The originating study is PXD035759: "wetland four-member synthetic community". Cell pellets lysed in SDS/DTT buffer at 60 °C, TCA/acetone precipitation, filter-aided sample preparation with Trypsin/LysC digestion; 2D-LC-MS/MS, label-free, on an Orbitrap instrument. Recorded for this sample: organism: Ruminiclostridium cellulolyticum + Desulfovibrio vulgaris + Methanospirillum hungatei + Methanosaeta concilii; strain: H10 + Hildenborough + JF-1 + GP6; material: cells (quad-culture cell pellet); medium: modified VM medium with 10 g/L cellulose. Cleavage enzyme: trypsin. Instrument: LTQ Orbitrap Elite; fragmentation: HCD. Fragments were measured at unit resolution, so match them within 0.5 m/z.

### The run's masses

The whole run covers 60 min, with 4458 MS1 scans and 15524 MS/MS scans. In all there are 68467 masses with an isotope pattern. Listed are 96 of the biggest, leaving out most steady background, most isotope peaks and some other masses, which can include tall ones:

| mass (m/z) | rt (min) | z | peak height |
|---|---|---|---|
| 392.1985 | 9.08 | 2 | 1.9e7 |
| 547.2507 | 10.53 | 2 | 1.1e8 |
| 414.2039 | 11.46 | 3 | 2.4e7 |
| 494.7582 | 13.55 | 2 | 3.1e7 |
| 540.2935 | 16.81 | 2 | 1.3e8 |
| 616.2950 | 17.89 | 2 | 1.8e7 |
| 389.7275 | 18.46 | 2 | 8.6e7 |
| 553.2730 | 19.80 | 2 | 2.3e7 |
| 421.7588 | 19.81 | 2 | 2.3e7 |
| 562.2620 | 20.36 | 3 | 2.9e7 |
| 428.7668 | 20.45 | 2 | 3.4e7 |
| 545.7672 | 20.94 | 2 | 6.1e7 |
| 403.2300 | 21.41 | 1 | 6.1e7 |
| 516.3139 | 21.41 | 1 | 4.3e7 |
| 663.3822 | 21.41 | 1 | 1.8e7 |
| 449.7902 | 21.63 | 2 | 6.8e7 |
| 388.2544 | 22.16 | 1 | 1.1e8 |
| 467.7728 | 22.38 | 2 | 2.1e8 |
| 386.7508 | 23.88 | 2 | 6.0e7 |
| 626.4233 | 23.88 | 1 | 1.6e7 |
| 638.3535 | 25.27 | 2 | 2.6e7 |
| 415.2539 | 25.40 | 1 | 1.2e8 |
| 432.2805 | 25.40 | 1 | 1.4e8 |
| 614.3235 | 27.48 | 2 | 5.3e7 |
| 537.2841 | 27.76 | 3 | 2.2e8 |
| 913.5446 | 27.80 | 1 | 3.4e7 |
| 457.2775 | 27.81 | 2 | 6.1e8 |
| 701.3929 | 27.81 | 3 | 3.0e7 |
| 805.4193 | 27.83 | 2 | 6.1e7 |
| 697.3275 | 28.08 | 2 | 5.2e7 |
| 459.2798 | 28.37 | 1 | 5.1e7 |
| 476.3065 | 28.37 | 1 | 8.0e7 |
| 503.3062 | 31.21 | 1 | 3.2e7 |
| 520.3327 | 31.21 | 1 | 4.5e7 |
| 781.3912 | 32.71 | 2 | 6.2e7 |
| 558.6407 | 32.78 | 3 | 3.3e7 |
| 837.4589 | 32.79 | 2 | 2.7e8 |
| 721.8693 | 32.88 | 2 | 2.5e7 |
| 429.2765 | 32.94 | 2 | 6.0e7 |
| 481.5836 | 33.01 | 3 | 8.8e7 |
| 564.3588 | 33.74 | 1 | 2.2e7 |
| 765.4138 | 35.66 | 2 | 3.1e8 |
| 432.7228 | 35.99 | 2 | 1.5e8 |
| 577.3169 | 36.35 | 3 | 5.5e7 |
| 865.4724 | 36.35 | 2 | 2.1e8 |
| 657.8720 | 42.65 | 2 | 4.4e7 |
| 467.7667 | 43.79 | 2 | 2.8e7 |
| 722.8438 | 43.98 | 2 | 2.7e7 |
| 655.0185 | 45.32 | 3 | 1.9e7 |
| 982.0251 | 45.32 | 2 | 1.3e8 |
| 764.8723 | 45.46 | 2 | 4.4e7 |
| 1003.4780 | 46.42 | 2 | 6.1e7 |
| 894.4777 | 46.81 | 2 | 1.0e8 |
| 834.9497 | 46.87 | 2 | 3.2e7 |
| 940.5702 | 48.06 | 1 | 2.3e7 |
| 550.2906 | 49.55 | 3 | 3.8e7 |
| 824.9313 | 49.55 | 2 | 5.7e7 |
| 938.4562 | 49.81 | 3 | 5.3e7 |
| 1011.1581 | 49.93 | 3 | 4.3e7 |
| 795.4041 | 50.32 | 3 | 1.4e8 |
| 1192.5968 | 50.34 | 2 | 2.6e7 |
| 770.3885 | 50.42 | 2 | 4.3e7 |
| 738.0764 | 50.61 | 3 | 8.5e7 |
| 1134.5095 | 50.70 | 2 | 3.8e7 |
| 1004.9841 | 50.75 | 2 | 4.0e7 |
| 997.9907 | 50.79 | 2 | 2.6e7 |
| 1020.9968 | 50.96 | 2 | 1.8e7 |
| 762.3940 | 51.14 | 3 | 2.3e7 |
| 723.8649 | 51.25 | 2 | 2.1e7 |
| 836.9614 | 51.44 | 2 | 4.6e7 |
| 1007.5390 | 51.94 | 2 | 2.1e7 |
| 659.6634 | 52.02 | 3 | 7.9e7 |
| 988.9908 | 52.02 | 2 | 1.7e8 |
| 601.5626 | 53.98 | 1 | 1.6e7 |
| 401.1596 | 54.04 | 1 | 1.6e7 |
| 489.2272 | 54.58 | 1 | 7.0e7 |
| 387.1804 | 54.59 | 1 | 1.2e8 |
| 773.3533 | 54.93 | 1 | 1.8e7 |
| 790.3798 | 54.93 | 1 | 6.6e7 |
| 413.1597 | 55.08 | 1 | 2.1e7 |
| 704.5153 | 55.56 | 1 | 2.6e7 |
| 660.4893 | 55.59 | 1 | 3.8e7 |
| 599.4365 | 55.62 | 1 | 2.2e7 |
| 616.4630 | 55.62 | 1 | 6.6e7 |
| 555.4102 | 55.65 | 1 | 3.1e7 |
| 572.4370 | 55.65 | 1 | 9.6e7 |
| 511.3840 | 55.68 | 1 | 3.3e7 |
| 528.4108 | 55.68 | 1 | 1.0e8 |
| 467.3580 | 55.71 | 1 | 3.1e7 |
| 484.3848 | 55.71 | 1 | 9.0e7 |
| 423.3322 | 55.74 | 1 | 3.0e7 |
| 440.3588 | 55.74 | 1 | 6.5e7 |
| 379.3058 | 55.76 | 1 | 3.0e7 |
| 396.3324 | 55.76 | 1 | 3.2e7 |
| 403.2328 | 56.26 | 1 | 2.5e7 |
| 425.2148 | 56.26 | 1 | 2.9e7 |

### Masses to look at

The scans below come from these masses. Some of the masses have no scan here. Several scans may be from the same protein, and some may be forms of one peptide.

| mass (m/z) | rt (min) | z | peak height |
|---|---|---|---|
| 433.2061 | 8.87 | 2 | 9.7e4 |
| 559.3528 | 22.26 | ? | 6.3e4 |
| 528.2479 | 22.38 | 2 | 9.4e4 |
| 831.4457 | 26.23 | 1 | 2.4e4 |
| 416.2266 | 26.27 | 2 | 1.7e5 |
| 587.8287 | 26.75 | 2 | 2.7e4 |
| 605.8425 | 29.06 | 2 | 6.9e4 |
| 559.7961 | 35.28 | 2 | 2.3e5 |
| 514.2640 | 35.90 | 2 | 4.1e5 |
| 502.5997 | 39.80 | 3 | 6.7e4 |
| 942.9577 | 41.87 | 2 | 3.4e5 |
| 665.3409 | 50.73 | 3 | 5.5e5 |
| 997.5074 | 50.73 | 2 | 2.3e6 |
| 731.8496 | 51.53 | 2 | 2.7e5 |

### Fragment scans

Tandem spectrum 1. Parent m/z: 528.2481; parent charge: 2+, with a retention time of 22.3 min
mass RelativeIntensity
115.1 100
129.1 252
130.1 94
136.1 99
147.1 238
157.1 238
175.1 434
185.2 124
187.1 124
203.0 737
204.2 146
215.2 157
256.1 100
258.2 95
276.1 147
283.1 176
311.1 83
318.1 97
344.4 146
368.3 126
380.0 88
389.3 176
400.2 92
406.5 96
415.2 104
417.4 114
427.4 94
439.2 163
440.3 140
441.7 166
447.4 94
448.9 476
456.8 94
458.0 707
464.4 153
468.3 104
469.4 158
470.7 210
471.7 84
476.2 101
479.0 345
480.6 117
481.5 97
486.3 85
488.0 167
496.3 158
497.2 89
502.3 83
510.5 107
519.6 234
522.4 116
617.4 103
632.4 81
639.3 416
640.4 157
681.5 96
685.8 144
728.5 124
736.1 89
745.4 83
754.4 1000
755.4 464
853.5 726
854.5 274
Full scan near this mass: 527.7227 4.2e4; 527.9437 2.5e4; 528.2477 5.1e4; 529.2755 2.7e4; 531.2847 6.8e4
Leading candidate: DEGITTYEK
Est. probability: 85%
Protein: Amino acid ABC transporter substrate-binding protein, PAAT family (Mhun_2765, Q2FU21, Methanospirillum hungatei)
Fragment ions: y1 = 147.1, y2 = 276.1, y3 = 439.2, y6 = 754.4, b4 = 415.2, b6 = 617.4, y1-H2O = 129.1, Y immonium = 136.1, y6 M+1 = 755.4

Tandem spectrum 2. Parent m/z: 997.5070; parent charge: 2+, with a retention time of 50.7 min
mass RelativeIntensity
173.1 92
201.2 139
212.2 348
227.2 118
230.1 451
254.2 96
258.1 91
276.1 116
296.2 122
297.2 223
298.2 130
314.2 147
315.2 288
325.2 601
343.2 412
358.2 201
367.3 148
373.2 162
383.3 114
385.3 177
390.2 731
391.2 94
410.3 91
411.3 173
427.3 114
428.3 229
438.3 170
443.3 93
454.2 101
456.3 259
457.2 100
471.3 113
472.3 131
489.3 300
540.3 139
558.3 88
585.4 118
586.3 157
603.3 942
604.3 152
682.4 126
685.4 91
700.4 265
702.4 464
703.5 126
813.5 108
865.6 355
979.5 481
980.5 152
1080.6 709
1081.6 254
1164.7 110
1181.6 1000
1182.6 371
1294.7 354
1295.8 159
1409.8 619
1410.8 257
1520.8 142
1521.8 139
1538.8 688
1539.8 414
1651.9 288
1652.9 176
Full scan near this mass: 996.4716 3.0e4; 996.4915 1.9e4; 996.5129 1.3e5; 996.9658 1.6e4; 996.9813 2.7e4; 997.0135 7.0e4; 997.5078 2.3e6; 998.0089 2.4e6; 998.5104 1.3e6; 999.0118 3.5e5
Leading candidate: AASLLEDLTTNYVNVNEK
Est. probability: 99%
Protein: Phosphate transport regulator (Ccel_2118, B8I430)
Fragment ions: y2 = 276.1, y3 = 390.2, y4 = 489.3, y5 = 603.3, y6 = 702.4, y7 = 865.6, y8 = 979.5, y9 = 1080.6, y10 = 1181.6, y11 = 1294.7, y12 = 1409.8, y13 = 1538.8, y14 = 1651.9, b3 = 230.1, b4 = 343.2, b5 = 456.3, b6 = 585.4, b7 = 700.4, b8 = 813.5, y2-H2O = 258.1, y3-NH3 = 373.2, y4-H2O = 471.3, y4-NH3 = 472.3, y5-NH3 = 586.3, y6-NH3 = 685.4, y10-NH3 = 1164.7, y13-H2O = 1520.8, b3-H2O = 212.2, b4-H2O = 325.2, b5-H2O = 438.3, b7-H2O = 682.4, a4 = 315.2, a5 = 428.3, y3 M+1 = 391.2, b5 M+1 = 457.2, y5 M+1 = 604.3, y6 M+1 = 703.5, y8 M+1 = 980.5, y9 M+1 = 1081.6, y10 M+1 = 1182.6, y11 M+1 = 1295.8, y12 M+1 = 1410.8, y13 M+1 = 1539.8, y14 M+1 = 1652.9

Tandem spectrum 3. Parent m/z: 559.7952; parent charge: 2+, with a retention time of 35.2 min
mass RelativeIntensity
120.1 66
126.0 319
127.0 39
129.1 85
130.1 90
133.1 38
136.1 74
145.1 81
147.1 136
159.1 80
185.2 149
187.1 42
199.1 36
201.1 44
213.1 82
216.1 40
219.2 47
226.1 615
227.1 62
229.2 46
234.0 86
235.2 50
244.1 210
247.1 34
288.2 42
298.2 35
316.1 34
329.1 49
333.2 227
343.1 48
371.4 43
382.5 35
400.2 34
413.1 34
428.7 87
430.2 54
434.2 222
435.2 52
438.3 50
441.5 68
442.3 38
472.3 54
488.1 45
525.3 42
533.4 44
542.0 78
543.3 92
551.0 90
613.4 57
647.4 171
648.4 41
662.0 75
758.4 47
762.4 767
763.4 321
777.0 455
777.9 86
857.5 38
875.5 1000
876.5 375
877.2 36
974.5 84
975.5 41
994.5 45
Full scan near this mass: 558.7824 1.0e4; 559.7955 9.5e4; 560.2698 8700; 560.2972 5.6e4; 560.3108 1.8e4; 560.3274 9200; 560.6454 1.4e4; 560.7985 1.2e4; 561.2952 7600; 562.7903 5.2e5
Leading candidate: GSVLDNVTWK
Est. probability: 99%
Protein: Uncharacterized protein (Ccel_2532, B8I695)
Fragment ions: y1 = 147.1, y2 = 333.2, y3 = 434.2, y4 = 533.4, y5 = 647.4, y6 = 762.4, y7 = 875.5, y7++ = 438.3, y8 = 974.5, b2 = 145.1, b3 = 244.1, b5 = 472.3, y1-H2O = 129.1, y1-NH3 = 130.1, y7-H2O = 857.5, b3-H2O = 226.1, a3 = 216.1, a4 = 329.1, a8 = 758.4, precursor-H2O++ = 551.0, W immonium = 159.1, y3 M+1 = 435.2, y5 M+1 = 648.4, y6 M+1 = 763.4, y7 M+1 = 876.5, y8 M+1 = 975.5

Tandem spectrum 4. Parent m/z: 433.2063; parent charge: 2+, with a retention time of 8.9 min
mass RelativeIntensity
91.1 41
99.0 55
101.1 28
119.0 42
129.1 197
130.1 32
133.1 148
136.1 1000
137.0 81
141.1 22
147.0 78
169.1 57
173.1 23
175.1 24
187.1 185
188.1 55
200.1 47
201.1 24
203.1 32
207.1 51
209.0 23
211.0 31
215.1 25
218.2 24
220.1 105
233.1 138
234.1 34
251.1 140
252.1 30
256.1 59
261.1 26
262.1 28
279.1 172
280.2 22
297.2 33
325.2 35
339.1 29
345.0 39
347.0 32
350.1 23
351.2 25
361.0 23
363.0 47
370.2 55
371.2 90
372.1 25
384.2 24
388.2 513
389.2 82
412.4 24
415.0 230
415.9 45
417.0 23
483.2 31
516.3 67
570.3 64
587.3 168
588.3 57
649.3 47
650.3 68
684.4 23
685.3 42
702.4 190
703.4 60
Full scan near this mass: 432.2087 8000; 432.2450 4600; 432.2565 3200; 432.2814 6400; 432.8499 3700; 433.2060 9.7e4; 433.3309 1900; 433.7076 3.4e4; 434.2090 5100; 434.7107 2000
Leading candidate: YDAKPASN
Est. probability: 99%
Protein: 4-hydroxy-tetrahydrodipicolinate reductase (dapB, B8I6K9)
Fragment ions: y1 = 133.1, y2 = 220.1, y4 = 388.2, y5 = 516.3, y6 = 587.3, y7 = 702.4, b2 = 279.1, b3 = 350.1, y2-NH3 = 203.1, y4-H2O = 370.2, y4-NH3 = 371.2, y6-NH3 = 570.3, y7-H2O = 684.4, y7-NH3 = 685.3, b2-H2O = 261.1, a2 = 251.1, y4-NH3 M+1 = 372.1, y4 M+1 = 389.2, y6 M+1 = 588.3, y7 M+1 = 703.4

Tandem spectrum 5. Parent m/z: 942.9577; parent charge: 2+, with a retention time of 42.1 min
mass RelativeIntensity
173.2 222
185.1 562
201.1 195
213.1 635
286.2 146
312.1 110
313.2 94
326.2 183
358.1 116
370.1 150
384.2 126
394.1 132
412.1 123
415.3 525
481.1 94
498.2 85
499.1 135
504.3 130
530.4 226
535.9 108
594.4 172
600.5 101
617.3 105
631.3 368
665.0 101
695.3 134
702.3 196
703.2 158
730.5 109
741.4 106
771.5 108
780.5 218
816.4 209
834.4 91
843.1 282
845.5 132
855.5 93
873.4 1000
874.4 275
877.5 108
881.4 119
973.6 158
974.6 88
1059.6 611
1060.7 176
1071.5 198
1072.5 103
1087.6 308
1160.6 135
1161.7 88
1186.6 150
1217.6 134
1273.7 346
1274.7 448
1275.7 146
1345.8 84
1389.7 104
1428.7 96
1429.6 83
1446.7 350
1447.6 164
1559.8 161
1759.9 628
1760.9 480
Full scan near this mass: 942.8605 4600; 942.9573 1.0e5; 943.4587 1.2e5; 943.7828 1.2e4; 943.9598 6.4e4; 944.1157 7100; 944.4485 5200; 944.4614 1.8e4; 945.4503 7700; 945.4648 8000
Leading candidate: unknown

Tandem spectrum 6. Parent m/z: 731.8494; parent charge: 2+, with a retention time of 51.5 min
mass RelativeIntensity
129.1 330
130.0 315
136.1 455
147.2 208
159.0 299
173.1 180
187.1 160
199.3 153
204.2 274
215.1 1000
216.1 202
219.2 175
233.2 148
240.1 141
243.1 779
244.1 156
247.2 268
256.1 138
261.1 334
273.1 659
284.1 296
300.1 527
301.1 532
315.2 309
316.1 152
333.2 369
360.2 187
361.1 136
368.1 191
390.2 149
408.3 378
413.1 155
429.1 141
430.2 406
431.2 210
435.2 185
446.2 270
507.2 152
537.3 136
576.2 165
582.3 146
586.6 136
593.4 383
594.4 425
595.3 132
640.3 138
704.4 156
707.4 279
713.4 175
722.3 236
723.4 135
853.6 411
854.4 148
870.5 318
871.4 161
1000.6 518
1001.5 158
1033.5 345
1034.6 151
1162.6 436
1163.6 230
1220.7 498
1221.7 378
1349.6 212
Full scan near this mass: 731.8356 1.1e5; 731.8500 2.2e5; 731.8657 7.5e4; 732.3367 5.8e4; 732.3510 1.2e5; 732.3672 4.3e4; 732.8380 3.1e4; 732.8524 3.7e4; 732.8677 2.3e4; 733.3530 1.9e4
Leading candidate: IEGYFMEFIEGK
Est. probability: 99%
Protein: Mannitol dehydrogenase domain protein (Ccel_0139, B8I4H3)
Fragment ions: y1 = 147.2, y2 = 204.2, y3 = 333.2, y5 = 593.4, y6 = 722.3, y7 = 853.6, y8 = 1000.6, y9 = 1163.6, y10 = 1220.7, y11 = 1349.6, b2 = 243.1, b3 = 300.1, b7 = 870.5, y1-H2O = 129.1, y2-NH3 = 187.1, y3-H2O = 315.2, y6-H2O = 704.4, a2 = 215.1, a6 = 713.4, y4 or b4-NH3 = 446.2, a5 or y9++ = 582.3, Y immonium = 136.1, y7 M+1 = 854.4, b7 M+1 = 871.4, y8 M+1 = 1001.5, y10 M+1 = 1221.7

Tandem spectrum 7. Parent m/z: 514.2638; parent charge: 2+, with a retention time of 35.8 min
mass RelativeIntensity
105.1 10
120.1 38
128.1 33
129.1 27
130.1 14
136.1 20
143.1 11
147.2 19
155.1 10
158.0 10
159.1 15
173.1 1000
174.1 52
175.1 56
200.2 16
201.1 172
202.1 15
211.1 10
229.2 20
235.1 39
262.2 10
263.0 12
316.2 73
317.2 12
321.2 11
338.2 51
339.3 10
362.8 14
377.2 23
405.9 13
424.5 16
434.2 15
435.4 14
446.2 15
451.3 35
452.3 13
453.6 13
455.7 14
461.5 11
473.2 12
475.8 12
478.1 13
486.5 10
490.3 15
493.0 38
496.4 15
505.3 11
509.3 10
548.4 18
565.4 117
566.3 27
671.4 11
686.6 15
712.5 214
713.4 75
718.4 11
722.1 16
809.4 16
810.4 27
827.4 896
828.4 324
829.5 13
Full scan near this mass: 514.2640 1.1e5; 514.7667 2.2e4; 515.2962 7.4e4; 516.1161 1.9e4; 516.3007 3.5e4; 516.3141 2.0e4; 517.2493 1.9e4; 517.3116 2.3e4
Leading candidate: SIDFNLYR
Est. probability: 99%
Protein: Uncharacterized protein (Ccel_2710, B8I7F0)
Fragment ions: y1 = 175.1, y2 = 338.2, y3 = 451.3, y4 = 565.4, y5 = 712.5, y6 = 827.4, b2 = 201.1, b3 = 316.2, y6-NH3 = 810.4, a2 = 173.1, F immonium = 120.1, y3 M+1 = 452.3, y4 M+1 = 566.3, y5 M+1 = 713.4, y6 M+1 = 828.4

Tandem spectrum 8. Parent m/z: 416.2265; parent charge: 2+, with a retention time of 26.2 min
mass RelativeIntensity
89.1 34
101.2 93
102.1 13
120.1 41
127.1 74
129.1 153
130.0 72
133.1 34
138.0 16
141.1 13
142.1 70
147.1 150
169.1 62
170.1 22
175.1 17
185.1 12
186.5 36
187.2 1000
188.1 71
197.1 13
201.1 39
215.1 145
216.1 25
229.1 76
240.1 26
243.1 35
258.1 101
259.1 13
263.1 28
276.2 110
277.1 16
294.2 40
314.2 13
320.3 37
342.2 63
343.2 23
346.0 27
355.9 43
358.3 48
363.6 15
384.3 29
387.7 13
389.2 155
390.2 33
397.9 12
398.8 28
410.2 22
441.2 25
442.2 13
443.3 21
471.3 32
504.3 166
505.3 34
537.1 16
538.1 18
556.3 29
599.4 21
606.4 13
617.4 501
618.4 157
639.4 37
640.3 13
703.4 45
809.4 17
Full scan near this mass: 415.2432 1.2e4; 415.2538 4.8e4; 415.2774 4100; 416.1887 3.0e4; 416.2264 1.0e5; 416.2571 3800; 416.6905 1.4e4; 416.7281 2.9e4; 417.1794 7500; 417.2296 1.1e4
Leading candidate: DVLDLEK
Est. probability: 99%
Protein: 4-hydroxy-tetrahydrodipicolinate reductase (dapB, B8I6K9)
Fragment ions: y1 = 147.1, y2 = 276.2, y3 = 389.2, y4 = 504.3, y5 = 617.4, b2 = 215.1, b4 = 443.3, b5 = 556.3, y1-H2O = 129.1, y2-H2O = 258.1, y5-H2O = 599.4, a2 = 187.2, y3 M+1 = 390.2, y4 M+1 = 505.3, y5 M+1 = 618.4

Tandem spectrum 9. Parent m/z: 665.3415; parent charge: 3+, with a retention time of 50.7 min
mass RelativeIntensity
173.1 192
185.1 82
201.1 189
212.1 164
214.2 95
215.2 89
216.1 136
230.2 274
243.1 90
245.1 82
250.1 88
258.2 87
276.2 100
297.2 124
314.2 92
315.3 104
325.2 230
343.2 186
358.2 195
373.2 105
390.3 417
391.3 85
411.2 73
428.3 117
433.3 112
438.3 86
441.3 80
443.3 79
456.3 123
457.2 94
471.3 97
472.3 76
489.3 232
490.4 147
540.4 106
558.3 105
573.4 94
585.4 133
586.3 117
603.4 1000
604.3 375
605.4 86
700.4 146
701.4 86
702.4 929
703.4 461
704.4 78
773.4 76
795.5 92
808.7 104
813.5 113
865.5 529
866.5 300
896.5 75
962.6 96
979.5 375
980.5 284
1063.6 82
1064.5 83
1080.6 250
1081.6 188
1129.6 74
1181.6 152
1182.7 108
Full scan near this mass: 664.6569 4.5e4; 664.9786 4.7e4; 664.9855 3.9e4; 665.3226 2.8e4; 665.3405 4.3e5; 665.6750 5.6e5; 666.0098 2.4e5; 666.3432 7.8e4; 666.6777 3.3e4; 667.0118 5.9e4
The same neutral mass as scan 2, in a different charge state and at about the same time. Recurring here: scan 2's y3, y4, y5, y6, y7, y8, y9 and y10.
Leading candidate: AASLLEDLTTNYVNVNEK
Est. probability: 99%
Protein: Phosphate transport regulator (Ccel_2118, B8I430)
Fragment ions: y2 = 276.2, y3 = 390.3, y4 = 489.3, y5 = 603.4, y6 = 702.4, y7 = 865.5, y7++ = 433.3, y8 = 979.5, y9 = 1080.6, y10 = 1181.6, b3 = 230.2, b4 = 343.2, b5 = 456.3, b6 = 585.4, b7 = 700.4, b8 = 813.5, b11 = 1129.6, y2-H2O = 258.2, y3-NH3 = 373.2, y4-H2O = 471.3, b3-H2O = 212.1, b4-H2O = 325.2, b5-H2O = 438.3, b8-H2O = 795.5, b9-H2O = 896.5, a4 = 315.3, a5 = 428.3, y3 M+1 = 391.3, y5 M+1 = 604.3, b7 M+1 = 701.4, y6 M+1 = 703.4, y7 M+1 = 866.5, y8 M+1 = 980.5, y9 M+1 = 1081.6, y10 M+1 = 1182.7

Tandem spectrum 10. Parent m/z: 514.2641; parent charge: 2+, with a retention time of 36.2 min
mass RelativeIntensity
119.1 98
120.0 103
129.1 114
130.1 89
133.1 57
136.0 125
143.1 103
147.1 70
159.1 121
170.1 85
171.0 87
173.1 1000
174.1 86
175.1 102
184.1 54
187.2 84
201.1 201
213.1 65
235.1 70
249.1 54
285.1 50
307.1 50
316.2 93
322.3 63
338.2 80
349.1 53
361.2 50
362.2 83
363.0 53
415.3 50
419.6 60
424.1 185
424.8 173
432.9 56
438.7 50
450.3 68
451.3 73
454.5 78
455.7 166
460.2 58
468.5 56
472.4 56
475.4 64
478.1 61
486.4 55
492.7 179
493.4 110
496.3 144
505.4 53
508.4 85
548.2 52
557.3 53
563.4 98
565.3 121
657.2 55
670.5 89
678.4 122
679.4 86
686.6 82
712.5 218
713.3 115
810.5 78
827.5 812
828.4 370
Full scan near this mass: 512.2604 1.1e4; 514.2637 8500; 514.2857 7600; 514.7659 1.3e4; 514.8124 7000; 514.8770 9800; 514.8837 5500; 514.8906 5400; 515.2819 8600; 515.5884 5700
The same precursor as scan 7 and at about the same time. Shared peaks include that scan's b2, b3, y1, y2, y3, y4, y5 and y6.
Leading candidate: SIDFNLYR
Est. probability: 99%
Protein: Uncharacterized protein (Ccel_2710, B8I7F0)
Fragment ions: y1 = 175.1, y2 = 338.2, y3 = 451.3, y4 = 565.3, y5 = 712.5, y6 = 827.5, b2 = 201.1, b3 = 316.2, y6-NH3 = 810.5, a2 = 173.1, precursor-H2O++ = 505.4, F immonium = 120.0, Y immonium = 136.0, y5 M+1 = 713.3, y6 M+1 = 828.4

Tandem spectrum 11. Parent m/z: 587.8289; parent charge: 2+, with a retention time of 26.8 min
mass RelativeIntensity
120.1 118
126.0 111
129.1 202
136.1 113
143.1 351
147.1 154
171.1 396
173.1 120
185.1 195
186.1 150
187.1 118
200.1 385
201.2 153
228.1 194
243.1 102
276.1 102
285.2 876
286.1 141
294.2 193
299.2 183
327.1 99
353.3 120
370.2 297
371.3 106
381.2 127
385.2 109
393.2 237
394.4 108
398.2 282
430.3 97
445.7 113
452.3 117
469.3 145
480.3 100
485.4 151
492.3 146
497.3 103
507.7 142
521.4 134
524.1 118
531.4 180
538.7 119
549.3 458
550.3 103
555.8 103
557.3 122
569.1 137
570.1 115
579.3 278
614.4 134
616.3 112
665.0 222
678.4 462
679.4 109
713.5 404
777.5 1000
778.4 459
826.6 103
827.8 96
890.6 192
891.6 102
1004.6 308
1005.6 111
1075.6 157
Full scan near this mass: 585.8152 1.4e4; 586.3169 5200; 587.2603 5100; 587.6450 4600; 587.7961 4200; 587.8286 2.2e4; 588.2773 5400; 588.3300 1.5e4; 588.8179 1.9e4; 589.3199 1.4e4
Leading candidate: VANIVEGVVM[Oxidation]K
Est. probability: 99%
Protein: Phosphate transport regulator (Ccel_2118, B8I430)
Fragment ions: y1 = 147.1, y2 = 294.2, y3 = 393.2, y4 = 492.3, y5 = 549.3, y6 = 678.4, y7 = 777.5, y8 = 890.6, y9 = 1004.6, y10 = 1075.6, b2 = 171.1, b3 = 285.2, b4 = 398.2, b5 = 497.3, y1-H2O = 129.1, y2-H2O = 276.1, b4-NH3 = 381.2, b5-NH3 = 480.3, a2 = 143.1, a4 = 370.2, a5 = 469.3, y5 M+1 = 550.3, y6 M+1 = 679.4, y7 M+1 = 778.4, y8 M+1 = 891.6, y9 M+1 = 1005.6

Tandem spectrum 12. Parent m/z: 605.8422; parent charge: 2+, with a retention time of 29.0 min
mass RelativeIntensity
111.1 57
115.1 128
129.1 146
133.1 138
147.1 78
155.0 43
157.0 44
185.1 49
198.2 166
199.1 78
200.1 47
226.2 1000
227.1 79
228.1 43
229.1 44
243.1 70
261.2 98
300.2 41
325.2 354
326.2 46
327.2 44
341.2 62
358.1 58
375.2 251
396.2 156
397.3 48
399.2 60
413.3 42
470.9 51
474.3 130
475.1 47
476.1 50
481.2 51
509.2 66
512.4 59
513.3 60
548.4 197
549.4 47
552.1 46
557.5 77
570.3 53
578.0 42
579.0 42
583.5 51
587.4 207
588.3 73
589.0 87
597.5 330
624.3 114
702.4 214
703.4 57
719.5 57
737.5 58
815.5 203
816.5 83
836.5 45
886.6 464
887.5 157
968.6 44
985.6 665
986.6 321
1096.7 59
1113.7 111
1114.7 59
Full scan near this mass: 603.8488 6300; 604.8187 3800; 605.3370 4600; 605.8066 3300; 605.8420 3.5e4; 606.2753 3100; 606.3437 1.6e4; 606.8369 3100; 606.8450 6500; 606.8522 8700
Leading candidate: PQVALDLVNNK
Est. probability: 99%
Protein: Extracellular solute-binding protein family 1 (Ccel_0998, B8I9A0)
Fragment ions: y1 = 147.1, y2 = 261.2, y3 = 375.2, y4 = 474.3, y5 = 587.4, y6 = 702.4, y7 = 815.5, y8 = 886.6, y9 = 985.6, y10 = 1113.7, y10++ = 557.5, b2 = 226.2, b3 = 325.2, b4 = 396.2, b5 = 509.2, b6 = 624.3, b7 = 737.5, b8 = 836.5, y1-H2O = 129.1, y2-H2O = 243.1, y3-NH3 = 358.1, y5-NH3 = 570.3, y9-NH3 = 968.6, y10-NH3 = 1096.7, y10-H2O++ = 548.4, b7-H2O = 719.5, a2 = 198.2, b4 M+1 = 397.3, y4 M+1 = 475.1, y5 M+1 = 588.3, y6 M+1 = 703.4, y7 M+1 = 816.5, y8 M+1 = 887.5, y9 M+1 = 986.6, y10 M+1 = 1114.7

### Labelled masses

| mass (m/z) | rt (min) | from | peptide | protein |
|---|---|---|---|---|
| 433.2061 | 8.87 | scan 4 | YDAKPASN | dapB |
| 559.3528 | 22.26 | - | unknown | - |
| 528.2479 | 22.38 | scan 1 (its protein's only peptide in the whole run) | DEGITTYEK | Amino acid ABC transporter substrate-binding protein, PAAT family (Q2FU21) (rests on one peptide) |
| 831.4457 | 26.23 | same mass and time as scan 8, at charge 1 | DVLDLEK | dapB |
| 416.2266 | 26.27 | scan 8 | DVLDLEK | dapB |
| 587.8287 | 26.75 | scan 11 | VANIVEGVVM[Oxidation]K | Phosphate transport regulator (B8I430) |
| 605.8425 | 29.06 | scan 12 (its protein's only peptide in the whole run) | PQVALDLVNNK | Extracellular solute-binding protein family 1 (B8I9A0) (rests on one peptide) |
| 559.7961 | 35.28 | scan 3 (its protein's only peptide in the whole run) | GSVLDNVTWK | Uncharacterized protein (B8I695) (rests on one peptide) |
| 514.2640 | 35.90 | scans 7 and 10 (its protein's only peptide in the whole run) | SIDFNLYR | Uncharacterized protein (B8I7F0) (rests on one peptide) |
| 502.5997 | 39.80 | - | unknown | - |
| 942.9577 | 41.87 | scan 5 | unknown | - |
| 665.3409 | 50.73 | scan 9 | AASLLEDLTTNYVNVNEK | Phosphate transport regulator (B8I430) |
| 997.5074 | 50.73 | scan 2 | AASLLEDLTTNYVNVNEK | Phosphate transport regulator (B8I430) |
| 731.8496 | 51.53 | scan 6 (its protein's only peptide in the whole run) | IEGYFMEFIEGK | Mannitol dehydrogenase domain protein (B8I4H3) (rests on one peptide) |

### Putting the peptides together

- Scans 2, 9 and 11: 2 peptides of Phosphate transport regulator (Ccel_2118, B8I430). These scans cover residues 25-42 and 195-205 of its 207 residues.
- Scans 4 and 8: 2 peptides of 4-hydroxy-tetrahydrodipicolinate reductase (dapB, B8I6K9). These scans cover residues 252-258 and 277-284 of its 284 residues.